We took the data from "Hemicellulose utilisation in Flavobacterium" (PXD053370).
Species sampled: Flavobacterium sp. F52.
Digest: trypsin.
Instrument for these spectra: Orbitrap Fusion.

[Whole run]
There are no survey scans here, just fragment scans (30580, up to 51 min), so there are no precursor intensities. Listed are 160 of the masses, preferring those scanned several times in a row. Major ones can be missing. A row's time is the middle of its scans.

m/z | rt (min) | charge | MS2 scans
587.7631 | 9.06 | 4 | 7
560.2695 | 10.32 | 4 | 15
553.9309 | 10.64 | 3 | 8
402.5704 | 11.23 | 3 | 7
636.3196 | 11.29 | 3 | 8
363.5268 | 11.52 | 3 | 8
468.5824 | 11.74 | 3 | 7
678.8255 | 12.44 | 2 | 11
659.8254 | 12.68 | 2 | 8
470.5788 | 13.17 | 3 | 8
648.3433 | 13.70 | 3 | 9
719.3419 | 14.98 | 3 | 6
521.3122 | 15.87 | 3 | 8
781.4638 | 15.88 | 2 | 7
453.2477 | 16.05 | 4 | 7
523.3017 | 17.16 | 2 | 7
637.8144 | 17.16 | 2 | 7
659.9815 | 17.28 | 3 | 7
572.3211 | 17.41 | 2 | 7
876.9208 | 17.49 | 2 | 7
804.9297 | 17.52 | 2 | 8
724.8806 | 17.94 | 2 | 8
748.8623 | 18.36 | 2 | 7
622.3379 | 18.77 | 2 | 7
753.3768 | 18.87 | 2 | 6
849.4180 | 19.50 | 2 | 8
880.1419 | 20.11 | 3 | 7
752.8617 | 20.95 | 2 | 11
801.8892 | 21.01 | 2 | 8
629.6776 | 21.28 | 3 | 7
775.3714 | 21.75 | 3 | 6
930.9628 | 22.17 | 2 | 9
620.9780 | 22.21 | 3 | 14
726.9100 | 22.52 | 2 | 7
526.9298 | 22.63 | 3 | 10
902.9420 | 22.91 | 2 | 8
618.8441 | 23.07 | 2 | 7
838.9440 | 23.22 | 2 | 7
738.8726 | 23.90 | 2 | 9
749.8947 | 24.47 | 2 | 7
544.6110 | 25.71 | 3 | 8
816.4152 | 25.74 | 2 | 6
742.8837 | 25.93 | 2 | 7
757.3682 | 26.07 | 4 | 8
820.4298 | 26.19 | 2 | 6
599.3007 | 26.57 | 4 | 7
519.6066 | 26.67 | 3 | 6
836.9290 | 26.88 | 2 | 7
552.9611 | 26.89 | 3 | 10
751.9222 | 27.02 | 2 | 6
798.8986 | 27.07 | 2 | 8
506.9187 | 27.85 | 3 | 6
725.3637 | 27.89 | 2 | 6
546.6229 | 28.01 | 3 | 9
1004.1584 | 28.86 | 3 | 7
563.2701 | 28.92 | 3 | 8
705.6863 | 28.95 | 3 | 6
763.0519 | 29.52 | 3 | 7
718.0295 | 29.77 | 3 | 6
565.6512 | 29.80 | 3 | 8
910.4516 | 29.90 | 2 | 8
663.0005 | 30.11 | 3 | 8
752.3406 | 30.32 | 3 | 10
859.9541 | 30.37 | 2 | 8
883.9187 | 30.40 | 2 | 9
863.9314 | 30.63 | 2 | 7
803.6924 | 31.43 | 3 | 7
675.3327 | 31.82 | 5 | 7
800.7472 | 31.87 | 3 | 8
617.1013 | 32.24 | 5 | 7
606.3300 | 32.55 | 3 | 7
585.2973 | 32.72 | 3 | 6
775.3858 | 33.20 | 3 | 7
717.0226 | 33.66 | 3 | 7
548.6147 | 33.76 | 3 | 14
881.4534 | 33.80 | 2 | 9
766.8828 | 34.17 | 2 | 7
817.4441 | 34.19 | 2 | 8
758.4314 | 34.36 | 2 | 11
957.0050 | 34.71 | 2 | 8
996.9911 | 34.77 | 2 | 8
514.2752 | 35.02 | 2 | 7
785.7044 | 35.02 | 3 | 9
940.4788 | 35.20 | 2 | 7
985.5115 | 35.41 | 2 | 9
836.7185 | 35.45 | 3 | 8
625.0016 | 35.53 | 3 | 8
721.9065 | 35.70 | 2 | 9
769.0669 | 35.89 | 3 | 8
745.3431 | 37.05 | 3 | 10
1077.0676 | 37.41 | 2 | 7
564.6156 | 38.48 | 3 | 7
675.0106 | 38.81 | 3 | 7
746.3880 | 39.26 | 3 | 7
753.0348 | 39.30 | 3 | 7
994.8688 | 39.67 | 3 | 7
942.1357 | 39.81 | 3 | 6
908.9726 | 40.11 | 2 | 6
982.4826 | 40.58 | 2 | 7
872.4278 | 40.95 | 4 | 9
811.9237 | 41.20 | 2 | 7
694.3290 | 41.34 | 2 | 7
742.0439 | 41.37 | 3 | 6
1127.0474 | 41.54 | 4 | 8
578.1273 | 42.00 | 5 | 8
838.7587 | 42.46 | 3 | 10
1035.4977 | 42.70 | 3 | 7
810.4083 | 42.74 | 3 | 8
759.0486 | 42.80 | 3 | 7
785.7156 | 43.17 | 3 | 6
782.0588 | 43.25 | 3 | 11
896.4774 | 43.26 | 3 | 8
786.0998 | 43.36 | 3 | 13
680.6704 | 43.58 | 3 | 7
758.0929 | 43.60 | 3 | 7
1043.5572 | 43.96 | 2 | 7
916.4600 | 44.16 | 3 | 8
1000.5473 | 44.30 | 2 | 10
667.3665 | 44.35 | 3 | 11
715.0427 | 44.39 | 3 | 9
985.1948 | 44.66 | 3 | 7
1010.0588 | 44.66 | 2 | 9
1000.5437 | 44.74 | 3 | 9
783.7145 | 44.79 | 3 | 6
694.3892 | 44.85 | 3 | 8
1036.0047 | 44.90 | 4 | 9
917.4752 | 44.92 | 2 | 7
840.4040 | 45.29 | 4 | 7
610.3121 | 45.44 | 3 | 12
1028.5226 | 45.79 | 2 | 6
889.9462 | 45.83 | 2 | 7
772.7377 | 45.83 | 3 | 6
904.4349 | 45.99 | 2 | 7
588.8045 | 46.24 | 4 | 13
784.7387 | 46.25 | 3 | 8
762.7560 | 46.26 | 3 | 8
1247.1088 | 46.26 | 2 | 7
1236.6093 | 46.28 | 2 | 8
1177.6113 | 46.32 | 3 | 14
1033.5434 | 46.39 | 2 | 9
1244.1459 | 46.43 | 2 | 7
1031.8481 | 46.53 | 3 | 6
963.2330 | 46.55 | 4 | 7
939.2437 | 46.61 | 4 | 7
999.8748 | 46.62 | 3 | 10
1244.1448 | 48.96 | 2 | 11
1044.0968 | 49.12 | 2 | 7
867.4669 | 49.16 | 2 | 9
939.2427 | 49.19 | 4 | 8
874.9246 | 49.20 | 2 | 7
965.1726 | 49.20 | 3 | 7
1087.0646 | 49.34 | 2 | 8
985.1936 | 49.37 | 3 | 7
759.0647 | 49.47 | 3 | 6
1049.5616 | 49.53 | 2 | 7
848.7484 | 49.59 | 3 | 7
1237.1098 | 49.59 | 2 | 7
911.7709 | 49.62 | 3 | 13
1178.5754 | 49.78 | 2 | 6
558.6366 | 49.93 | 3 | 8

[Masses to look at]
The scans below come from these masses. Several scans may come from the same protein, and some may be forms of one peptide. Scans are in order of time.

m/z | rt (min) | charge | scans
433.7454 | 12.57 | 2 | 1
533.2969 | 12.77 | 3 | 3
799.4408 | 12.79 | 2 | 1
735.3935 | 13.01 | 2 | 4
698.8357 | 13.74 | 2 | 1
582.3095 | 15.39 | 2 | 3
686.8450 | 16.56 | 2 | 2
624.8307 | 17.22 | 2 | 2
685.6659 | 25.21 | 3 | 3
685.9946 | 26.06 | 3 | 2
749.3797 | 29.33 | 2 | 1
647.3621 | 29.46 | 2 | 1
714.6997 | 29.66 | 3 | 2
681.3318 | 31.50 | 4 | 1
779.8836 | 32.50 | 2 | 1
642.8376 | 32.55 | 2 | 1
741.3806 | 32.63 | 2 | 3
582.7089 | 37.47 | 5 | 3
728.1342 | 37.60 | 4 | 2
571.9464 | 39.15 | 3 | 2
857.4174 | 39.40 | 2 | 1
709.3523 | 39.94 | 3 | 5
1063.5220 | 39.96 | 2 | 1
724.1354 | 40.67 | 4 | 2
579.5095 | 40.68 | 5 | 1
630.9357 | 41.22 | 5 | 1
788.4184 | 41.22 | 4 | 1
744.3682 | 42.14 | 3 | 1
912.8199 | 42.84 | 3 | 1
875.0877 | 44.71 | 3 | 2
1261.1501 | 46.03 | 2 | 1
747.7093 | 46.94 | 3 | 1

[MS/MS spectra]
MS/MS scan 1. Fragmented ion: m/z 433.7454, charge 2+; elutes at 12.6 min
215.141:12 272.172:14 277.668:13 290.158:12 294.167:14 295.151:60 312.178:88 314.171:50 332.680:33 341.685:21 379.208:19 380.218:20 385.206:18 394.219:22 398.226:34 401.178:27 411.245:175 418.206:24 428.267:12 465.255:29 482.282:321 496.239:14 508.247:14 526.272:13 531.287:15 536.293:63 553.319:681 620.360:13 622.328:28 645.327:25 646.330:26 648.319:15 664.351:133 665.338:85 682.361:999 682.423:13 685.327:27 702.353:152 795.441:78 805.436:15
Best hit: ALEAAVHR
Probability correct: 99%
Alternative assignments: none
Source protein: asparagine synthase (glutamine-hydrolyzing) (asnB_2, A0A1G5EHP0, Flavobacterium anhuiense)
Fragment annotation: 294.167 y2-H2O+ | 295.151 y2-NH3+ | 312.178 y2+ | 314.171 b3+ | 332.680 y6-H2O++ | 341.685 y6++ | 379.208 AAVH internal | 385.206 b4+ | 394.219 y3-NH3+ | 398.226 y7++ | 411.245 y3+ | 465.255 y4-NH3+ | 482.282 y4+ | 536.293 y5-NH3+ | 553.319 y5+ | 664.351 y6-H2O+ | 665.338 y6-NH3+ | 682.361 y6+ | 795.441 y7+

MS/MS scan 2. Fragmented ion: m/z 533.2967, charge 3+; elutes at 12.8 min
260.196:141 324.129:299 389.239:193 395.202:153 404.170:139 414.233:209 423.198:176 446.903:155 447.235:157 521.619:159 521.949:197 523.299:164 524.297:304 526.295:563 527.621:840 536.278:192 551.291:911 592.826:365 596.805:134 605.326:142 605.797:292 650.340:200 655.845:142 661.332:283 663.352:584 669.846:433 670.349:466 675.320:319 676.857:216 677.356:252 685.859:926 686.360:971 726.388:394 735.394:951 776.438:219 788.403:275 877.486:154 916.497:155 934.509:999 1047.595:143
Best hit: KVADHIGTIHHEIK
Probability correct: 70%
Alternative assignments: KVADHLGTIHHEIK (25%)
I/L variants: identical fragment masses.
Source protein: asparagine synthase (glutamine-hydrolyzing) (asnB_2, A0A1G5EHP0, Flavobacterium anhuiense)
Fragment annotation, assuming the first: 260.196 y2+ | 324.129 ADH internal | 389.239 y3+ | 414.233 b4+ | 423.198 VADH internal | 523.299 a5+ | 524.297 y9++ | 526.295 y4+ | 527.621 precursor-NH3+++ | 551.291 b5+ | 592.826 y10++ | 605.326 b11++ | 650.340 y11++ | 661.332 b12-NH3++ | 663.352 y5+ | 669.846 b12++ | 670.349 b12++ isotope | 676.857 y12-H2O++ | 677.356 y12-H2O++ isotope | 685.859 y12++ | 686.360 y12++ isotope | 726.388 b13++ | 735.394 y13++ | 776.438 y6+ | 877.486 y7+ | 916.497 y8-H2O+ | 934.509 y8+ | 1047.595 y9+

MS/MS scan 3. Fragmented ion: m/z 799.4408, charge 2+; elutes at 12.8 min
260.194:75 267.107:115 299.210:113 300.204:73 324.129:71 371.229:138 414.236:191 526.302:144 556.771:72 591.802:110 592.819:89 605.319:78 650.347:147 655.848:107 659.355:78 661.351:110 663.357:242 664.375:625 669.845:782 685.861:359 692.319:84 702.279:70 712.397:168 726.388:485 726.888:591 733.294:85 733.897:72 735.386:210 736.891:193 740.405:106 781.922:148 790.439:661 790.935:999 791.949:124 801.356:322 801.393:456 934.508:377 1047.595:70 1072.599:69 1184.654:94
Best hit: KVADHIGTIHHEIK
Probability correct: 70%
Alternative assignments: KVADHLGTIHHEIK (25%)
I/L variants: identical fragment masses.
Source protein: asparagine synthase (glutamine-hydrolyzing) (asnB_2, A0A1G5EHP0, Flavobacterium anhuiense)
Fragment annotation, assuming the first: 260.194 y2+ | 267.107 HE internal | 299.210 b3+ | 324.129 ADH internal | 371.229 y3-H2O+ | 414.236 b4+ | 526.302 y4+ | 592.819 y10++ | 605.319 b11++ | 650.347 y11++ | 663.357 y5+ | 664.375 b6+ | 669.845 b12++ | 685.861 y12++ | 726.388 b13++ | 726.888 y13-NH3++ | 735.386 y13++ | 790.439 precursor-H2O++ | 790.935 precursor-NH3++ | 934.508 y8+ | 1047.595 y9+ | 1072.599 b10+ | 1184.654 y10+

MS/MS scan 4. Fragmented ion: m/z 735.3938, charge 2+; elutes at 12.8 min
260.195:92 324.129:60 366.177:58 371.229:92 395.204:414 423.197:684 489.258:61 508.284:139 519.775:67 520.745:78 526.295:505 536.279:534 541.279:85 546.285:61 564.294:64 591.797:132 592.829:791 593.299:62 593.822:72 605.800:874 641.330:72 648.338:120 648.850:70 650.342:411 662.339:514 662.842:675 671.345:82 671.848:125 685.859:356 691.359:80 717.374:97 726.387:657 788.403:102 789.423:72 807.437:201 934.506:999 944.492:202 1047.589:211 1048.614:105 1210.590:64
Best hit: VADHIGTIHHEIK
Probability correct: 70%
Alternative assignments: VADHLGTIHHEIK (25%)
I/L variants: identical fragment masses.
Source protein: asparagine synthase (glutamine-hydrolyzing) (asnB_2, A0A1G5EHP0, Flavobacterium anhuiense)
Fragment annotation, assuming the first: 260.195 y2+ | 324.129 ADH internal | 366.177 DHI internal | 371.229 y3-H2O+ | 395.204 a4+ | 423.197 b4+ | 489.258 TIHH internal | 508.284 y4-H2O+ | 526.295 y4+ | 536.279 b5+ | 541.279 b10++ | 592.829 y10++ | 593.299 b6+ | 605.800 b11++ | 641.330 y11-H2O++ | 650.342 y11++ | 662.339 b12++ | 662.842 b12++ isotope | 685.859 y12++ | 726.387 precursor-H2O++ | 789.423 b8-H2O+ | 807.437 b8+ | 934.506 y8+ | 944.492 b9+ | 1047.589 y9+ | 1210.590 b11+

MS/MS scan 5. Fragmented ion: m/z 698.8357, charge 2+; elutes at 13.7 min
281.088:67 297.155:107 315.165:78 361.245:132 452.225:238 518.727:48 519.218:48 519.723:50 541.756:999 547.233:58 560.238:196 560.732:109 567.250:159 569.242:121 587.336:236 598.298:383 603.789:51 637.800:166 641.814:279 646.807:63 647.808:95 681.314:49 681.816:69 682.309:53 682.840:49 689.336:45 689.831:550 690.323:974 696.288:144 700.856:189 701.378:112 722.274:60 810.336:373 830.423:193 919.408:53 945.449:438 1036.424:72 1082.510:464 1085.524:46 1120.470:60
Best hit: NSIHDENPETIK
Probability correct: 99%
Alternative assignments: none
Fragment annotation: 297.155 b3-H2O+ | 315.165 b3+ | 361.245 y3+ | 452.225 b4+ | 541.756 y9++ | 560.238 b10-H2O++ | 560.732 b10-NH3++ | 567.250 b5+ | 569.242 b10++ | 587.336 y5+ | 598.298 y10++ | 641.814 y11++ | 689.831 precursor-H2O++ | 690.323 precursor-NH3++ | 696.288 b6+ | 701.378 y6+ | 810.336 b7+ | 830.423 y7+ | 945.449 y8+ | 1036.424 b9+ | 1082.510 y9+

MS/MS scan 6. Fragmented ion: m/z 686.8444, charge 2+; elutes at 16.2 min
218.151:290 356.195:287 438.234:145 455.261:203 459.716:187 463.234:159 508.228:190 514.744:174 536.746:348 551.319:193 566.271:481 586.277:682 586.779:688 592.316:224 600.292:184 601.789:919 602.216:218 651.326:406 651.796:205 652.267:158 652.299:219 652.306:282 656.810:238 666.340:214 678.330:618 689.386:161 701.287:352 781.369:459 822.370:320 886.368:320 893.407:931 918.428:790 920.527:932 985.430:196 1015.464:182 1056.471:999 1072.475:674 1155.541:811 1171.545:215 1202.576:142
Best hit: AVANVHDDAYVKA
Probability correct: 99%
Alternative assignments: none
Source protein: asparagine synthase (glutamine-hydrolyzing) (asnB_2, A0A1G5EHP0, Flavobacterium anhuiense)
Fragment annotation: 218.151 y2+ | 356.195 b4+ | 438.234 b5-NH3+ | 455.261 b5+ | 459.716 y8++ | 551.319 y5+ | 566.271 y10++ | 592.316 b6+ | 601.789 y11++ | 651.326 y12++ | 666.340 y6+ | 678.330 precursor-NH3++ | 781.369 y7+ | 822.370 b8+ | 893.407 b9+ | 918.428 y8+ | 1056.471 b10+ | 1155.541 b11+ | 1202.576 y11+

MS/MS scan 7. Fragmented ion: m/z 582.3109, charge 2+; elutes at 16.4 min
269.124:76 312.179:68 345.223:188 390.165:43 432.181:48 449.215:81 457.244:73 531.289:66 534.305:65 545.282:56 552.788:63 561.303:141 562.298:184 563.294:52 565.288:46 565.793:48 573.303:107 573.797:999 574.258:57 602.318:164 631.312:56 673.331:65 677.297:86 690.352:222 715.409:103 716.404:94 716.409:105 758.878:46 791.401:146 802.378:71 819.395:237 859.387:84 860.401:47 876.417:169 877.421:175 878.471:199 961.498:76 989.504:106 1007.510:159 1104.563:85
Best hit: REYIQEGLR
Probability correct: 99%
Alternative assignments: none
Fragment annotation: 269.124 b2-NH3+ | 345.223 y3+ | 432.181 b3-NH3+ | 449.215 b3+ | 457.244 y4-NH3+ | 534.305 a4+ | 562.298 b4+ | 573.303 precursor-H2O++ | 573.797 precursor-NH3++ | 602.318 y5+ | 673.331 b5-NH3+ | 690.352 b5+ | 715.409 y6+ | 791.401 a6+ | 802.378 b6-NH3+ | 819.395 b6+ | 859.387 b7-NH3+ | 876.417 b7+ | 877.421 b7+ isotope | 878.471 y7+ | 989.504 b8+ | 1007.510 y8+

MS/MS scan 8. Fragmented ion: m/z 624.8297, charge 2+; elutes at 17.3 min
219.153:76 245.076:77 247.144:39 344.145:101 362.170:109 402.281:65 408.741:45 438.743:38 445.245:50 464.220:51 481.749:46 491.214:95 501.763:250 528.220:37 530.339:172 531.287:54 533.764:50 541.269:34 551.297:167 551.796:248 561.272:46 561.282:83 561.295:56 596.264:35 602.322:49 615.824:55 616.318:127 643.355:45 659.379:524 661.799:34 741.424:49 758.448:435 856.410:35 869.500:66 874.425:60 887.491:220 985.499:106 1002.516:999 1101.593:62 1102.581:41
Best hit: FVDEVEQVRK
Probability correct: 99%
Alternative assignments: none
Source protein: Proline iminopeptidase (fpaP, A0AAC9GGZ0, Flavobacterium anhuiense)
Fragment annotation: 245.076 DE internal | 247.144 b2+ | 344.145 VDE internal | 362.170 b3+ | 402.281 y3+ | 491.214 b4+ | 501.763 y8++ | 530.339 y4+ | 551.297 y9++ | 615.824 precursor-H2O++ | 616.318 precursor-NH3++ | 659.379 y5+ | 741.424 y6-NH3+ | 758.448 y6+ | 887.491 y7+ | 985.499 y8-NH3+ | 1002.516 y8+ | 1101.593 y9+

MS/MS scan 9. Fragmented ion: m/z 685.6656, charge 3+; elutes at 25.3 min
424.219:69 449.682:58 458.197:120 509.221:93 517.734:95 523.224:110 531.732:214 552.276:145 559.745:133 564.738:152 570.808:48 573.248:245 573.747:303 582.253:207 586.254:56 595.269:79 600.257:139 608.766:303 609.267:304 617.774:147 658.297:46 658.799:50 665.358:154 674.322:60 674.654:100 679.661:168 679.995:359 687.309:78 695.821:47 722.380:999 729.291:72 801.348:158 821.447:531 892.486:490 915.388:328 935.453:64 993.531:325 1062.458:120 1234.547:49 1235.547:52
Best hit: SVDRNNDNFTAVGIQYNK
Probability correct: 99%
Alternative assignments: none
Fragment annotation: 424.219 y3+ | 449.682 b8-NH3++ | 458.197 b8++ | 523.224 b9-NH3++ | 531.732 b9++ | 552.276 y4+ | 570.808 y10++ | 573.248 b10-H2O++ | 573.747 b10-NH3++ | 582.253 b10++ | 608.766 b11-H2O++ | 609.267 b11-NH3++ | 617.774 b11++ | 658.297 b12-H2O++ | 658.799 b12-NH3++ | 665.358 y5+ | 679.661 precursor-H2O+++ | 679.995 precursor-NH3+++ | 687.309 b13-NH3++ | 695.821 b13++ | 722.380 y6+ | 801.348 b7+ | 821.447 y7+ | 892.486 y8+ | 915.388 b8+ | 993.531 y9+ | 1062.458 b9+ | 1234.547 b11+ | 1235.547 b11+ isotope

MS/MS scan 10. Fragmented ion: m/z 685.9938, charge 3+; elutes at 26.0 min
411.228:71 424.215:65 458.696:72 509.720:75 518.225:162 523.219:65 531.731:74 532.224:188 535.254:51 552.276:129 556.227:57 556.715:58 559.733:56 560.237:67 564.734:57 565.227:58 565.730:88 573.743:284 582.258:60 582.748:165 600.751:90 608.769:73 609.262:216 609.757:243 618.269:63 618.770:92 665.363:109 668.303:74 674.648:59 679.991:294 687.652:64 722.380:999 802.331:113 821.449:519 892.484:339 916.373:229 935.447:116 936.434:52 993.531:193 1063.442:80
Best hit: SVDRN[+0.9840]NDNFTAVGIQYNK
Probability correct: 50%
Alternative assignments: SVDRNN[+0.9840]DNFTAVGIQYNK (45%)
The site of the modification is ambiguous.
Fragment annotation, assuming the first: 411.228 y7++ | 424.215 y3+ | 523.219 b9-H2O++ | 532.224 b9++ | 535.254 y4-NH3+ | 552.276 y4+ | 573.743 b10-H2O++ | 582.748 b10++ | 609.262 b11-H2O++ | 609.757 b11-NH3++ | 618.269 b11++ | 618.770 b11++ isotope | 665.363 y5+ | 679.991 precursor-H2O+++ | 722.380 y6+ | 802.331 b7+ | 821.449 y7+ | 892.484 y8+ | 916.373 b8+ | 993.531 y9+ | 1063.442 b9+

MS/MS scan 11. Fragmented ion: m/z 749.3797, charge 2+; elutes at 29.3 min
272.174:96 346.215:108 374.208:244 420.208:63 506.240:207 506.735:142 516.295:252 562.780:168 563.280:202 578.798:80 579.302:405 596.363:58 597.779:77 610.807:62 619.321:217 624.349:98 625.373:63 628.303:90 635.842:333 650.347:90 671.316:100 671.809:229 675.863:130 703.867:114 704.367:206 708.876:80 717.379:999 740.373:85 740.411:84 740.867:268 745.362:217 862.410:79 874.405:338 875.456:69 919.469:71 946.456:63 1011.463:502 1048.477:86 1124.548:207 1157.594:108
Best hit: M[+15.9949]LILHENDLMPR
Probability correct: 99%
Alternative assignments: none
Source protein: DNA-binding response regulator, OmpR family, contains REC and winged-helix (WHTH) domain (ompR, A0AAC9GKC4, Flavobacterium anhuiense)
Fragment annotation: 272.174 y2+ | 346.215 a3+ | 374.208 b3+ | 506.240 y8++ | 516.295 y4+ | 562.780 y9++ | 563.280 y9++ isotope | 610.807 y10-NH3++ | 619.321 y10++ | 624.349 b5+ | 675.863 y11++ | 717.379 precursor-CH4SO++ | 740.373 precursor-H2O++ | 740.867 precursor-NH3++ | 745.362 y6+ | 874.405 y7+ | 1011.463 y8+ | 1124.548 y9+

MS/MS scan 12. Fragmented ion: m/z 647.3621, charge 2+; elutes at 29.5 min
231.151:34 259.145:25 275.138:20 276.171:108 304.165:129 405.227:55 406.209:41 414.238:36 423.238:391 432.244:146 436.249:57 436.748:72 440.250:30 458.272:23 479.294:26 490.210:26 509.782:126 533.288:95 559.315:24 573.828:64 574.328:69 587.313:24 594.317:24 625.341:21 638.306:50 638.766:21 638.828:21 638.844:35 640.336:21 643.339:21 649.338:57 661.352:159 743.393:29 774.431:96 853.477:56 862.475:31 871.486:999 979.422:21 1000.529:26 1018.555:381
Best hit: FKFPLQTPTSK
Probability correct: 99%
Alternative assignments: none
Source protein: asparagine synthase (glutamine-hydrolyzing) (asnB_2, A0A1G5EHP0, Flavobacterium anhuiense)
Fragment annotation: 259.145 b2-NH3+ | 276.171 b2+ | 405.227 b3-H2O+ | 406.209 b3-NH3+ | 414.238 y4-H2O+ | 423.238 b3+ | 432.244 y4+ | 436.249 y8++ | 440.250 PLQT internal | 509.782 y9++ | 533.288 y5+ | 573.828 y10++ | 574.328 y10++ isotope | 638.844 precursor-NH3++ | 643.339 y6-H2O+ | 661.352 y6+ | 774.431 y7+ | 853.477 y8-H2O+ | 862.475 b7+ | 871.486 y8+ | 1018.555 y9+

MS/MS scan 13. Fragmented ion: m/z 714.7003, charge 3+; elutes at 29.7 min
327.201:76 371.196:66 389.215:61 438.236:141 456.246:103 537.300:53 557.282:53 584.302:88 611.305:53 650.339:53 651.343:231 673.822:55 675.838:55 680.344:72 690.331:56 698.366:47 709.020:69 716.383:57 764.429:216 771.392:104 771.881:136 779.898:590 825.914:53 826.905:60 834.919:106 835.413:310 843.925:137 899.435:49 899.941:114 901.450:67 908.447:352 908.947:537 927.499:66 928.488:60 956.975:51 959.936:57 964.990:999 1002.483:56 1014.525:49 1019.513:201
Best hit: NVLEQPYKDQYLNVYQK
Probability correct: 99%
Alternative assignments: none
Source protein: M61 glycyl aminopeptidase (BB050_00290, A0AAC9CYN4, Flavobacterium anhuiense)
Fragment annotation: 327.201 b3+ | 389.215 PYK internal | 438.236 y3+ | 456.246 b4+ | 537.300 y4+ | 584.302 b5+ | 651.343 y5+ | 709.020 precursor-NH3+++ | 764.429 y6+ | 771.392 y12-NH3++ | 779.898 y12++ | 834.919 y13-H2O++ | 835.413 y13-NH3++ | 843.925 y13++ | 899.435 y14-H2O++ | 899.941 y14-NH3++ | 908.447 y14++ | 908.947 y14++ isotope | 927.499 y7+ | 964.990 y15++ | 1014.525 y16++

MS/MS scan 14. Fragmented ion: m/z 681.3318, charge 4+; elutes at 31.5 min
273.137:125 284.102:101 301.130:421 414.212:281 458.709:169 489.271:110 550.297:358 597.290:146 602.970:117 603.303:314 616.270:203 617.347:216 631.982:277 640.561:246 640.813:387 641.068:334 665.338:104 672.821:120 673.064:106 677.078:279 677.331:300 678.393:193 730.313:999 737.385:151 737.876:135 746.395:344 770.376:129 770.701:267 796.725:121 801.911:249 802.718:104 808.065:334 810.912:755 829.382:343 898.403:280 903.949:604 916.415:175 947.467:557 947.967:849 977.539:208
Best hit: YHLSDNVSWEEEKQGELKEVFR
Probability correct: 99%
Alternative assignments: none
Fragment annotation: 273.137 a2+ | 301.130 b2+ | 414.212 b3+ | 458.709 b8++ | 489.271 y8++ | 550.297 y4+ | 602.970 y14+++ | 616.270 b5+ | 617.347 y10++ | 631.982 y15+++ | 640.561 y21++++ | 640.813 y21++++ isotope | 641.068 y21++++ 2nd isotope | 677.078 precursor-NH3++++ | 677.331 precursor-NH3++++ isotope | 678.393 y5+ | 730.313 b6+ | 737.385 y12-H2O++ | 737.876 y12-NH3++ | 746.395 y12++ | 770.376 y19+++ | 801.911 y13-H2O++ | 808.065 y20+++ | 810.912 y13++ | 829.382 b7+ | 898.403 b8-H2O+ | 903.949 y14++ | 916.415 b8+ | 947.467 y15++ | 947.967 y15++ isotope | 977.539 y8+

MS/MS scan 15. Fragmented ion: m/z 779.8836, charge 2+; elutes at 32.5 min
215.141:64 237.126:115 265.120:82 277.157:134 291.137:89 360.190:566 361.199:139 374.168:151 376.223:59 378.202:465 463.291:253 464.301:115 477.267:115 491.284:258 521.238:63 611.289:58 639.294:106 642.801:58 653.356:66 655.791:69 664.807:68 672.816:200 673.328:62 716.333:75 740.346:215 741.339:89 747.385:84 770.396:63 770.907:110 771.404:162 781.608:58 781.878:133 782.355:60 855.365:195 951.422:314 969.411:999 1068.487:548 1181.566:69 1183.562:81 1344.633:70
Best hit: ITYLVNDTFDTEK
Probability correct: 99%
Alternative assignments: none
Source protein: M61 glycyl aminopeptidase (BB050_00290, A0AAC9CYN4, Flavobacterium anhuiense)
Fragment annotation: 215.141 b2+ | 265.120 TY internal | 360.190 b3-H2O+ | 376.223 YLV internal | 378.202 b3+ | 463.291 a4+ | 477.267 TYLV internal | 491.284 b4+ | 639.294 y5+ | 672.816 y11++ | 740.346 y6+ | 855.365 y7+ | 951.422 y8-H2O+ | 969.411 y8+ | 1068.487 y9+ | 1181.566 y10+ | 1344.633 y11+

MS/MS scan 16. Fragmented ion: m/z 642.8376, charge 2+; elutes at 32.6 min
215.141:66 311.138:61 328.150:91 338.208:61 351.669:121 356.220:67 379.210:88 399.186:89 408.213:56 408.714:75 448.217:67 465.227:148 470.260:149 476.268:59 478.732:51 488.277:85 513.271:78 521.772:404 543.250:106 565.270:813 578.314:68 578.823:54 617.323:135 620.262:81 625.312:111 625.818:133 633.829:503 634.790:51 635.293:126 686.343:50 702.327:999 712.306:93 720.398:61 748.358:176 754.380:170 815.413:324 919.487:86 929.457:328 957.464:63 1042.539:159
Best hit: EILNIHGEGFR
Probability correct: 99%
Alternative assignments: none
Source protein: DNA-binding response regulator, OmpR family, contains REC and winged-helix (WHTH) domain (ompR, A0AAC9GKC4, Flavobacterium anhuiense)
Fragment annotation: 215.141 a2+ | 338.208 b3-H2O+ | 351.669 y6++ | 356.220 b3+ | 379.210 y3+ | 408.213 y7++ | 465.227 y8++ | 470.260 b4+ | 521.772 y9++ | 565.270 y5+ | 578.314 y10++ | 633.829 precursor-H2O++ | 702.327 y6+ | 720.398 b6+ | 815.413 y7+ | 929.457 y8+ | 1042.539 y9+

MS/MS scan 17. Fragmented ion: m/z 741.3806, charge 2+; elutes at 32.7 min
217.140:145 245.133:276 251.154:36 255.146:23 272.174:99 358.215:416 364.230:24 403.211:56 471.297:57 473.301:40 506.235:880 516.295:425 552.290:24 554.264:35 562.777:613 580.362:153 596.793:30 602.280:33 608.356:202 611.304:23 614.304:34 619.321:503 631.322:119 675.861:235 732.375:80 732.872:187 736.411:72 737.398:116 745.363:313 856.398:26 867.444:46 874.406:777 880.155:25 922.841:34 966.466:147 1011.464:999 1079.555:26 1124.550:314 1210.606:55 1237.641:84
Relative to scan 11, this peptide measures about 16.00 Da lighter. The peaks in common include that scan's y6+, y7+, y8+, y8++, y9+, y9++, y10++ and y11++. Moved by the same mass: that scan's b3+ to 358.215, b5+ to 608.356.
Best hit: MLILHENDLMPR
Probability correct: 99%
Alternative assignments: none
Source protein: DNA-binding response regulator, OmpR family, contains REC and winged-helix (WHTH) domain (ompR, A0AAC9GKC4, Flavobacterium anhuiense)
Fragment annotation: 217.140 a2+ | 245.133 b2+ | 255.146 y2-NH3+ | 272.174 y2+ | 358.215 b3+ | 403.211 y3+ | 471.297 b4+ | 506.235 y8++ | 516.295 y4+ | 554.264 y9-NH3++ | 562.777 y9++ | 580.362 a5+ | 596.793 b10-H2O++ | 608.356 b5+ | 614.304 y5-NH3+ | 619.321 y10++ | 631.322 y5+ | 675.861 y11++ | 732.375 precursor-H2O++ | 732.872 precursor-NH3++ | 737.398 b6+ | 745.363 y6+ | 856.398 y7-H2O+ | 874.406 y7+ | 966.466 b8+ | 1011.464 y8+ | 1079.555 b9+ | 1124.550 y9+ | 1210.606 b10+ | 1237.641 y10+

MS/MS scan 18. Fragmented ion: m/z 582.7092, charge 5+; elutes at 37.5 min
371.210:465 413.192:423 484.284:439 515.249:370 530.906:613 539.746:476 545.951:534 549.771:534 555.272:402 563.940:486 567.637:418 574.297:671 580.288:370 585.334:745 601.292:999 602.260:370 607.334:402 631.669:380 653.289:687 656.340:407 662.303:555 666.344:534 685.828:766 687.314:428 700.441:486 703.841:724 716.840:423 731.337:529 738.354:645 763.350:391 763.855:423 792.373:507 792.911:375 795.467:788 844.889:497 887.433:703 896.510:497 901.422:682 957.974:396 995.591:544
Best hit: LVESM[+15.9949]KDVVSHEFFHIVTPLTIHSK
Probability correct: 90%
Alternative assignments: none
Source protein: M61 glycyl aminopeptidase (BB050_00290, A0AAC9CYN4, Flavobacterium anhuiense)
Fragment annotation: 371.210 y3+ | 484.284 y4+ | 585.334 y5+ | 601.292 b15+++ | 631.669 y16+++ | 685.828 b12++ | 795.467 y7+ | 896.510 y8+ | 901.422 b15++ | 957.974 b16++ | 995.591 y9+

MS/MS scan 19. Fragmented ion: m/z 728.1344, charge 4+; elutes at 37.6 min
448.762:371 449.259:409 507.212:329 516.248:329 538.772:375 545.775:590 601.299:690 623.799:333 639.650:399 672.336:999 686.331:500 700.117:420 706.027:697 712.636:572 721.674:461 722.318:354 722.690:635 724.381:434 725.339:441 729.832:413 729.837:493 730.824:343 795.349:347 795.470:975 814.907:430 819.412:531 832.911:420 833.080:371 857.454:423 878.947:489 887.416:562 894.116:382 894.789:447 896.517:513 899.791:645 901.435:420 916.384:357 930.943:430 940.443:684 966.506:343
The same neutral mass as scan 18, at another charge and at about the same time. Recurring here: that scan's b15++, y7+ and y8+.
Best hit: LVESM[+15.9949]KDVVSHEFFHIVTPLTIHSK
Probability correct: 60%
Alternative assignments: none
Source protein: M61 glycyl aminopeptidase (BB050_00290, A0AAC9CYN4, Flavobacterium anhuiense), if the peptide is right
Fragment annotation: 448.762 y8++ | 795.470 y7+ | 896.517 y8+ | 899.791 y23+++ | 901.435 b15++

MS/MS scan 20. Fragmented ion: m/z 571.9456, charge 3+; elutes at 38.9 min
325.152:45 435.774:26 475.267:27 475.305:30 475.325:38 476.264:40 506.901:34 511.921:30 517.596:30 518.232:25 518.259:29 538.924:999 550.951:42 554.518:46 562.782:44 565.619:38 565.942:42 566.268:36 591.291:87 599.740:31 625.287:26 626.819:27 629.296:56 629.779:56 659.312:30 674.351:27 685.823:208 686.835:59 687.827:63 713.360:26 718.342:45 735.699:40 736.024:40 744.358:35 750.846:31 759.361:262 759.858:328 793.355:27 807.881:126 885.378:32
Best hit: VPFLDKEFM[+15.9949]DVAMR
Probability correct: 99%
Alternative assignments: none
Source protein: asparagine synthase (glutamine-hydrolyzing) (asnB_2, A0A1G5EHP0, Flavobacterium anhuiense)
Fragment annotation: 476.264 y4+ | 538.924 y13+++ | 565.942 precursor-H2O+++ | 566.268 precursor-NH3+++ | 591.291 y5+ | 685.823 y11++ | 750.846 y12-NH3++ | 759.361 y12++ | 759.858 y12++ isotope | 807.881 y13++ | 885.378 y7+

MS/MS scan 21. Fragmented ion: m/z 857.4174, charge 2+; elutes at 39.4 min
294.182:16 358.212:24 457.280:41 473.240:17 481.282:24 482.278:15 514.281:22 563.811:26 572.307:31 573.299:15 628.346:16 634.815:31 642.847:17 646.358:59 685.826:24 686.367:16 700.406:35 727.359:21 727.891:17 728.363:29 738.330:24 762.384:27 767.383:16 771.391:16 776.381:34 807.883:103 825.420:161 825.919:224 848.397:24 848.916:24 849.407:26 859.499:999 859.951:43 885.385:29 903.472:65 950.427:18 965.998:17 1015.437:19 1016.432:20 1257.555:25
The same neutral mass as scan 20, at another charge and at about the same time. The peaks in common include that scan's y7+, y11++ and y13++.
Best hit: VPFLDKEFM[+15.9949]DVAMR
Probability correct: 60%
Alternative assignments: VPFLDKEFMDVAM[+15.9949]R (30%)
The site of the modification is ambiguous.
Source protein: asparagine synthase (glutamine-hydrolyzing) (asnB_2, A0A1G5EHP0, Flavobacterium anhuiense)
Fragment annotation, assuming the first: 457.280 b4+ | 572.307 b5+ | 685.826 y11++ | 700.406 b6+ | 738.330 y6+ | 807.883 y13++ | 825.420 precursor-CH4SO++ | 825.919 precursor-CH4SO++ isotope | 848.916 precursor-NH3++ | 885.385 y7+ | 1257.555 y10+

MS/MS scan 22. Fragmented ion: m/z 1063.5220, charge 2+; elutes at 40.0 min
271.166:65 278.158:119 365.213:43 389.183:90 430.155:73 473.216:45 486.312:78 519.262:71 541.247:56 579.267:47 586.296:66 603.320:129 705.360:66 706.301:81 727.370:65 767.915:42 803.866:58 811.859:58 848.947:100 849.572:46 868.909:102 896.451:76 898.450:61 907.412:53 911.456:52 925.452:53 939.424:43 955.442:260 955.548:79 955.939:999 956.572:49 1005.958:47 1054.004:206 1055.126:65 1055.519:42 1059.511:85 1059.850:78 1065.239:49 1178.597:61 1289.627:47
Best hit: AGADDYLNKPFDSEVLLMK
Probability correct: 90%
Alternative assignments: none
Source protein: DNA-binding response regulator, OmpR family, contains REC and winged-helix (WHTH) domain (ompR, A0AAC9GKC4, Flavobacterium anhuiense)
Fragment annotation: 278.158 y2+ | 430.155 b5+ | 486.312 y4-H2O+ | 706.301 b7+ | 811.859 b15++ | 848.947 y14++ | 955.442 y16-NH3++ | 1178.597 y10+

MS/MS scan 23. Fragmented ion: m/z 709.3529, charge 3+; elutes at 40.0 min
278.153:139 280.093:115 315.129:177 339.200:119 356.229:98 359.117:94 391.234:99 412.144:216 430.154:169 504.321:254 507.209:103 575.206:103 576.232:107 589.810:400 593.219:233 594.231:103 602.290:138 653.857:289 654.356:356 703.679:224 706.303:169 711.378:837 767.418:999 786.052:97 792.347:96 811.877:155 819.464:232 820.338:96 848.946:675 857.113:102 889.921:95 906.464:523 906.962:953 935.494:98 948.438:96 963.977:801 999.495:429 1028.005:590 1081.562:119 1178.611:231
Same neutral mass as scan 22, in a different charge state and at about the same time. The peaks in common include scan 22's b5+, b7+, b15++, y2+, y10+ and y14++.
Best hit: AGADDYLNKPFDSEVLLMK
Probability correct: 99%
Alternative assignments: none
Source protein: DNA-binding response regulator, OmpR family, contains REC and winged-helix (WHTH) domain (ompR, A0AAC9GKC4, Flavobacterium anhuiense)
Fragment annotation: 278.153 y2+ | 315.129 b4+ | 356.229 LNK internal | 359.117 GADD internal | 391.234 y3+ | 412.144 b5-H2O+ | 430.154 b5+ | 504.321 y4+ | 507.209 DDYL internal | 575.206 b6-H2O+ | 576.232 PFDSE internal | 589.810 y10++ | 593.219 b6+ | 653.857 y11++ | 654.356 y11++ isotope | 703.679 precursor-NH3+++ | 706.303 b7+ | 767.418 y13++ | 792.347 a8+ | 811.877 b15++ | 819.464 y7+ | 820.338 b8+ | 848.946 y14++ | 906.464 y15++ | 906.962 y15++ isotope | 948.438 b9+ | 963.977 y16++ | 999.495 y17++ | 1028.005 y18++ | 1081.562 y9+ | 1178.611 y10+

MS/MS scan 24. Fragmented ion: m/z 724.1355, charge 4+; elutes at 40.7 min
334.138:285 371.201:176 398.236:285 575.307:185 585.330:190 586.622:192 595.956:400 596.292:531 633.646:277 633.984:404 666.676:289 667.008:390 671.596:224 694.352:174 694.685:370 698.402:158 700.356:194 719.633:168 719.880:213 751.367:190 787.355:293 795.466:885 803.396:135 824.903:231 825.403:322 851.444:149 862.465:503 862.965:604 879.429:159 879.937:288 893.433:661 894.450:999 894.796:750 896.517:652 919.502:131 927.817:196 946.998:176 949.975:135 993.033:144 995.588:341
Relative to scan 18, the neutral mass is about 16.00 Da lighter. Recurring here: scan 18's y3+, y5+, y7+, y8+ and y9+. Moved by the same mass, divided by the ion's charge: that scan's b15++ to 893.433, b15+++ to 595.956, b16++ to 949.975.
Best hit: LVESMKDVVSHEFFHIVTPLTIHSK
Probability correct: 99%
Alternative assignments: none
Source protein: M61 glycyl aminopeptidase (BB050_00290, A0AAC9CYN4, Flavobacterium anhuiense)
Fragment annotation: 371.201 y3+ | 398.236 y7++ | 585.330 y5+ | 595.956 b15+++ | 596.292 b15+++ isotope | 633.646 b16+++ | 633.984 b16+++ isotope | 666.676 b17+++ | 667.008 b17+++ isotope | 700.356 b18+++ | 719.633 precursor-H2O++++ | 719.880 precursor-NH3++++ | 751.367 b13++ | 795.466 y7+ | 803.396 b7+ | 824.903 b14++ | 825.403 b14++ isotope | 851.444 y22+++ | 893.433 b15++ | 894.450 y23+++ | 896.517 y8+ | 946.998 y16++ | 949.975 b16++ | 995.588 y9+

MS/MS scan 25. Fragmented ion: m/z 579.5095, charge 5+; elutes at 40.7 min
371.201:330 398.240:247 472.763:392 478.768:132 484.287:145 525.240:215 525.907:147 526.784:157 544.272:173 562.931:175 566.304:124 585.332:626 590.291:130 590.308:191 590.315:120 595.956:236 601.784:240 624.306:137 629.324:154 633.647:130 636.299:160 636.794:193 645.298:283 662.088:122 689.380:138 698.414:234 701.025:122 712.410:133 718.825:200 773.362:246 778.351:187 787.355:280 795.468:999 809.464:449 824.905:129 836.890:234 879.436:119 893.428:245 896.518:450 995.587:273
Same neutral mass as scan 24, in a different charge state and at about the same time. Shared peaks include scan 24's b15+++, b16+++, y3+, y5+, y7+, y7++, y8+ and y9+.
Best hit: LVESMKDVVSHEFFHIVTPLTIHSK
Probability correct: 90%
Alternative assignments: none
Source protein: M61 glycyl aminopeptidase (BB050_00290, A0AAC9CYN4, Flavobacterium anhuiense)
Fragment annotation: 371.201 y3+ | 398.240 y7++ | 484.287 y4+ | 585.332 y5+ | 595.956 b15+++ | 633.647 b16+++ | 698.414 y6+ | 795.468 y7+ | 824.905 b14++ | 893.428 b15++ | 896.518 y8+ | 995.587 y9+

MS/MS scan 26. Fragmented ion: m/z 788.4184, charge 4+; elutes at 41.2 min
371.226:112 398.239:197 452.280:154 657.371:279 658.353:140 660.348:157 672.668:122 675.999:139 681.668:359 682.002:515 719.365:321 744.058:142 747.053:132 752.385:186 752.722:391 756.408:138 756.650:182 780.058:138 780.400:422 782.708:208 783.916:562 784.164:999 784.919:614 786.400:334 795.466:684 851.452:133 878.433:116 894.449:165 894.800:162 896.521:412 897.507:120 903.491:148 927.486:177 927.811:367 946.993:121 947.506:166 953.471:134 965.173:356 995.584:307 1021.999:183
Relative to scan 24, the neutral mass is about 257.13 Da heavier. Shared peaks include that scan's y7+, y7++, y8+, y9+, y16++, y22+++ and y23+++. Moved by the same mass, divided by the ion's charge: scan 24's b14++ to 953.471 (b16++ here), b15++ to 1021.999 (b17++ here), b15+++ to 681.668 (b17+++ here), b16+++ to 719.365 (b18+++ here), b17+++ to 752.385 (b19+++ here).
Best hit: EKLVESMKDVVSHEFFHIVTPLTIHSK
Probability correct: 90%
Alternative assignments: none
Source protein: M61 glycyl aminopeptidase (BB050_00290, A0AAC9CYN4, Flavobacterium anhuiense)
Fragment annotation: 371.226 b3+ | 398.239 y7++ | 452.280 b4-H2O+ | 681.668 b17+++ | 682.002 b17+++ isotope | 719.365 b18+++ | 752.385 b19+++ | 752.722 b19+++ isotope | 783.916 precursor-H2O++++ | 784.164 precursor-NH3++++ | 795.466 y7+ | 851.452 y22+++ | 894.449 y23+++ | 896.521 y8+ | 903.491 y15++ | 927.486 b24+++ | 946.993 y16++ | 953.471 b16++ | 965.173 y25+++ | 995.584 y9+ | 1021.999 b17++

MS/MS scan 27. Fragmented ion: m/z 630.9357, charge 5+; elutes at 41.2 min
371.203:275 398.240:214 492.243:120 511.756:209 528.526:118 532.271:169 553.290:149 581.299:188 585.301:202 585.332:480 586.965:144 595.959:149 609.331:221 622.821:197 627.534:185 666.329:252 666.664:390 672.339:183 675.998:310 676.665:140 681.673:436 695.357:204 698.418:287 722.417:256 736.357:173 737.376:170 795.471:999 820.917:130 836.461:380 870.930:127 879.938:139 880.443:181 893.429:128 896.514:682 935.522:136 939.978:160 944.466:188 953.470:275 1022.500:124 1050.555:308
The same neutral mass as scan 26, at another charge and at about the same time. Shared peaks include scan 26's b16++, b17+++, y7+, y7++ and y8+.
Best hit: EKLVESMKDVVSHEFFHIVTPLTIHSK
Probability correct: 90%
Alternative assignments: none
Source protein: M61 glycyl aminopeptidase (BB050_00290, A0AAC9CYN4, Flavobacterium anhuiense)
Fragment annotation: 371.203 y3+ | 398.240 y7++ | 585.332 y5+ | 586.965 b15+++ | 627.534 precursor-NH3^5 | 681.673 b17+++ | 698.418 y6+ | 795.471 y7+ | 870.930 b15-H2O++ | 879.938 b15++ | 880.443 b15++ isotope | 896.514 y8+ | 944.466 b16-H2O++ | 953.470 b16++

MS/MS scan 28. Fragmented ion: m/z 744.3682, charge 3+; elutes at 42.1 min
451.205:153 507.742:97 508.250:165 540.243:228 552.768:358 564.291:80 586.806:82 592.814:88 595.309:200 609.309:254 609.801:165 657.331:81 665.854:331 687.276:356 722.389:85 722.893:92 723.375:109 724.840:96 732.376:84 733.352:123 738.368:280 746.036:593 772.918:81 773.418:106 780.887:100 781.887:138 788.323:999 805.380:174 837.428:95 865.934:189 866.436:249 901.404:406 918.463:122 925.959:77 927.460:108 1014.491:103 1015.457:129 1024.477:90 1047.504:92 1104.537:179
Best hit: IHNPDLDIEGLLLTM[+15.9949]YDSR
Probability correct: 99%
Alternative assignments: none
Source protein: Chromosome partitioning protein (soj, A0A1G5JDU8, Flavobacterium anhuiense)
Fragment annotation: 451.205 y7++ | 507.742 y8++ | 540.243 y4+ | 552.768 b10++ | 564.291 y9++ | 592.814 y10++ | 609.309 b11++ | 657.331 y11++ | 665.854 b12++ | 687.276 y5+ | 722.389 b13++ | 722.893 b13++ isotope | 738.368 precursor-H2O+++ | 772.918 b14++ | 773.418 b14++ isotope | 788.323 y6+ | 805.380 b7+ | 837.428 b15-H2O++ | 901.404 y7+ | 918.463 b8+ | 1014.491 y8+ | 1047.504 b9+ | 1104.537 b10+

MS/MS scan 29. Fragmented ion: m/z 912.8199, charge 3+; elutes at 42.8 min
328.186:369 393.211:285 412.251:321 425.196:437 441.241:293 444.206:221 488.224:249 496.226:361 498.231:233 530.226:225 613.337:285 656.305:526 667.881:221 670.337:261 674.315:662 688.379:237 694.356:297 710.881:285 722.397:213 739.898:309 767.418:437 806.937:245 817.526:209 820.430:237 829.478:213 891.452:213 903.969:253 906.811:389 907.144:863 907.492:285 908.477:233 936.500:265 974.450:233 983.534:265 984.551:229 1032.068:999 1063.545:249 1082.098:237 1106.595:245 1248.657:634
Best hit: QLMSDVPYGVLLSGGLDSSITSAVAKK
Probability correct: 60%
Alternative assignments: none
Source protein: asparagine synthase (glutamine-hydrolyzing) (asnB_2, A0A1G5EHP0, Flavobacterium anhuiense), if the peptide is right
Fragment annotation: 656.305 b6-H2O+ | 674.315 b6+ | 710.881 y15++ | 767.418 y16++ | 906.811 precursor-H2O+++ | 907.144 precursor-NH3+++ | 983.534 y20++ | 1032.068 y21++ | 1106.595 y11+

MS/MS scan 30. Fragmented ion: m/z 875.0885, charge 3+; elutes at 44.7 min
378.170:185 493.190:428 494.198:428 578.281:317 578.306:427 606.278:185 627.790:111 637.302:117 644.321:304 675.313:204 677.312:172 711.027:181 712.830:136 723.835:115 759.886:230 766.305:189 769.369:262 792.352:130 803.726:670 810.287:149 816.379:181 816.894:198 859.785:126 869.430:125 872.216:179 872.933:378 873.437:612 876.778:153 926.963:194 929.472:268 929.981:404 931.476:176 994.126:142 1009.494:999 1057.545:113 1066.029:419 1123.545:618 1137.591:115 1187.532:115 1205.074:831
Best hit: DVYDLC[+57.0215]ILDVMMPYKDGYTLAK
Probability correct: 90%
Alternative assignments: none
Source protein: DNA-binding response regulator, OmpR family, contains REC and winged-helix (WHTH) domain (ompR, A0AAC9GKC4, Flavobacterium anhuiense)
Fragment annotation: 378.170 b3+ | 493.190 b4+ | 578.281 a5+ | 578.306 y10++ | 606.278 b5+ | 766.305 b6+ | 816.379 y14++ | 872.933 y15++ | 873.437 y15++ isotope | 929.472 y16++ | 929.981 y16++ isotope | 1009.494 y17++ | 1066.029 y18++ | 1123.545 y19++ | 1137.591 y10-H2O+ | 1205.074 y20++

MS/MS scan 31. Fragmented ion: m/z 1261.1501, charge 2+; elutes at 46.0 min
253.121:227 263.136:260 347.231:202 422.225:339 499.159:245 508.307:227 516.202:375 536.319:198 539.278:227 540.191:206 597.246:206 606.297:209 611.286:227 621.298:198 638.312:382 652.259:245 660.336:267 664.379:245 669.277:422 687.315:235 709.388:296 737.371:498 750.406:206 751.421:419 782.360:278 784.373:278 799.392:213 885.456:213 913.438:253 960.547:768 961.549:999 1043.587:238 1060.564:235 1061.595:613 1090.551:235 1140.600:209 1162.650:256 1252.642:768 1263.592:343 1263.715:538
Best hit: ATNDNGLINFDAITTPISQLFQK
Probability correct: 90%
Alternative assignments: none
Fragment annotation: 516.202 b5+ | 669.277 b7-NH3+ | 750.406 y6+ | 782.360 b8-NH3+ | 799.392 b8+ | 913.438 b9+ | 960.547 y8+ | 1043.587 y9-H2O+ | 1060.564 y19++ | 1061.595 y9+ | 1162.650 y10+ | 1252.642 precursor-NH3++

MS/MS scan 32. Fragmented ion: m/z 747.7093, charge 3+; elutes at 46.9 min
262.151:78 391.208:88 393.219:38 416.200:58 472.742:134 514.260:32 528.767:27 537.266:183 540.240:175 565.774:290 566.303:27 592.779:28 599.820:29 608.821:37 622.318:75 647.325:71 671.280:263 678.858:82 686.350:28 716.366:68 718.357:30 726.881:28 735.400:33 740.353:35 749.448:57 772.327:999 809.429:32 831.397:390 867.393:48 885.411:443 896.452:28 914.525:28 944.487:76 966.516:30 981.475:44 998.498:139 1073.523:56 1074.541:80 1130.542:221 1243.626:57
Best hit: [+26.0157]-IHNPDLDIEGLLLTMYDSR
Probability correct: 55%
Alternative assignments: none
Source protein: Chromosome partitioning protein (soj, A0A1G5JDU8, Flavobacterium anhuiense), if the peptide is right
Fragment annotation: 262.151 y2+ | 391.208 b3+ | 416.200 b7++ | 472.742 b8++ | 537.266 b9++ | 540.240 y4+ | 565.774 b10++ | 622.318 b11++ | 671.280 y5+ | 678.858 b12++ | 716.366 b6+ | 726.881 b13-NH3++ | 735.400 b13++ | 772.327 y6+ | 831.397 b7+ | 867.393 y7-H2O+ | 885.411 y7+ | 944.487 b8+ | 981.475 y8-NH3+ | 998.498 y8+ | 1073.523 b9+ | 1130.542 b10+ | 1243.626 b11+

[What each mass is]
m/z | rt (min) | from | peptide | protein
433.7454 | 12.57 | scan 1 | ALEAAVHR | asparagine synthase (glutamine-hydrolyzing) (A0A1G5EHP0)
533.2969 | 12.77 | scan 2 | KVADHIGTIHHEIK (I or L uncertain) | asparagine synthase (glutamine-hydrolyzing) (A0A1G5EHP0)
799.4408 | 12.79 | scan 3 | KVADHIGTIHHEIK (I or L uncertain) | asparagine synthase (glutamine-hydrolyzing) (A0A1G5EHP0)
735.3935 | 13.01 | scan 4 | VADHIGTIHHEIK (I or L uncertain) | asparagine synthase (glutamine-hydrolyzing) (A0A1G5EHP0)
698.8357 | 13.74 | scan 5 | NSIHDENPETIK | -
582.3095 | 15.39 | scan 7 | REYIQEGLR | -
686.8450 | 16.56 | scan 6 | AVANVHDDAYVKA | asparagine synthase (glutamine-hydrolyzing) (A0A1G5EHP0)
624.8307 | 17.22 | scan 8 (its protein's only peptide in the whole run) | FVDEVEQVRK | fpaP (rests on one peptide)
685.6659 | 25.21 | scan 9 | SVDRNNDNFTAVGIQYNK | -
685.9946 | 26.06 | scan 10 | SVDRN[+0.9840]NDNFTAVGIQYNK (site uncertain) | -
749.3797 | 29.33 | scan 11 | M[+15.9949]LILHENDLMPR | ompR
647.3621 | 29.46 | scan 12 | FKFPLQTPTSK | asparagine synthase (glutamine-hydrolyzing) (A0A1G5EHP0)
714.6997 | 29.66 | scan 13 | NVLEQPYKDQYLNVYQK | M61 glycyl aminopeptidase (A0AAC9CYN4)
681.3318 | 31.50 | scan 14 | YHLSDNVSWEEEKQGELKEVFR | -
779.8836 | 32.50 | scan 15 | ITYLVNDTFDTEK | M61 glycyl aminopeptidase (A0AAC9CYN4)
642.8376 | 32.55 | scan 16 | EILNIHGEGFR | ompR
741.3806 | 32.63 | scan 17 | MLILHENDLMPR | ompR
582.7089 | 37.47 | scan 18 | LVESM[+15.9949]KDVVSHEFFHIVTPLTIHSK | M61 glycyl aminopeptidase (A0AAC9CYN4)
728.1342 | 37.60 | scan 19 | LVESM[+15.9949]KDVVSHEFFHIVTPLTIHSK (uncertain) | M61 glycyl aminopeptidase (A0AAC9CYN4), if the peptide is right
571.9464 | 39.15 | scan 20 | VPFLDKEFM[+15.9949]DVAMR | asparagine synthase (glutamine-hydrolyzing) (A0A1G5EHP0)
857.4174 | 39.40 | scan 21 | VPFLDKEFM[+15.9949]DVAMR (site uncertain) | asparagine synthase (glutamine-hydrolyzing) (A0A1G5EHP0)
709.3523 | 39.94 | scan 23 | AGADDYLNKPFDSEVLLMK | ompR
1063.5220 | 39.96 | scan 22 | AGADDYLNKPFDSEVLLMK | ompR
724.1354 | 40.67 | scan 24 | LVESMKDVVSHEFFHIVTPLTIHSK | M61 glycyl aminopeptidase (A0AAC9CYN4)
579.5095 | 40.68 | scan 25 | LVESMKDVVSHEFFHIVTPLTIHSK | M61 glycyl aminopeptidase (A0AAC9CYN4)
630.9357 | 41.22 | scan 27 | EKLVESMKDVVSHEFFHIVTPLTIHSK | M61 glycyl aminopeptidase (A0AAC9CYN4)
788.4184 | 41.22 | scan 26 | EKLVESMKDVVSHEFFHIVTPLTIHSK | M61 glycyl aminopeptidase (A0AAC9CYN4)
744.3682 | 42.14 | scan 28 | IHNPDLDIEGLLLTM[+15.9949]YDSR | soj
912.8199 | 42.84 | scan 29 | QLMSDVPYGVLLSGGLDSSITSAVAKK (uncertain) | asparagine synthase (glutamine-hydrolyzing) (A0A1G5EHP0), if the peptide is right
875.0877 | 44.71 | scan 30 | DVYDLC[+57.0215]ILDVMMPYKDGYTLAK | ompR
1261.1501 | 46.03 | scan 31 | ATNDNGLINFDAITTPISQLFQK | -
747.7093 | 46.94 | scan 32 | [+26.0157]-IHNPDLDIEGLLLTMYDSR (uncertain) | soj, if the peptide is right

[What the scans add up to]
- Scans 1, 2, 3, 4, 6, 12, 20 and 21: 6 peptides of asparagine synthase (glutamine-hydrolyzing) (asnB_2, A0A1G5EHP0, Flavobacterium anhuiense). These scans cover residues 215-222, 286-299, 402-415, 484-494 and 546-558 of its 558 residues. Scan 29 may belong here too.
- Scans 11, 16, 17, 22, 23 and 30: 4 peptides of DNA-binding response regulator, OmpR family, contains REC and winged-helix (WHTH) domain (ompR, A0AAC9GKC4, Flavobacterium anhuiense). These scans cover residues 48-69, 98-116, 171-182 and 219-229 of its 238 residues.
- Scans 13, 15, 18, 24, 25, 26 and 27: 4 peptides of M61 glycyl aminopeptidase (BB050_00290, A0AAC9CYN4, Flavobacterium anhuiense). These scans cover residues 126-138, 315-341 and 409-425 of its 631 residues. Scan 19 may belong here too.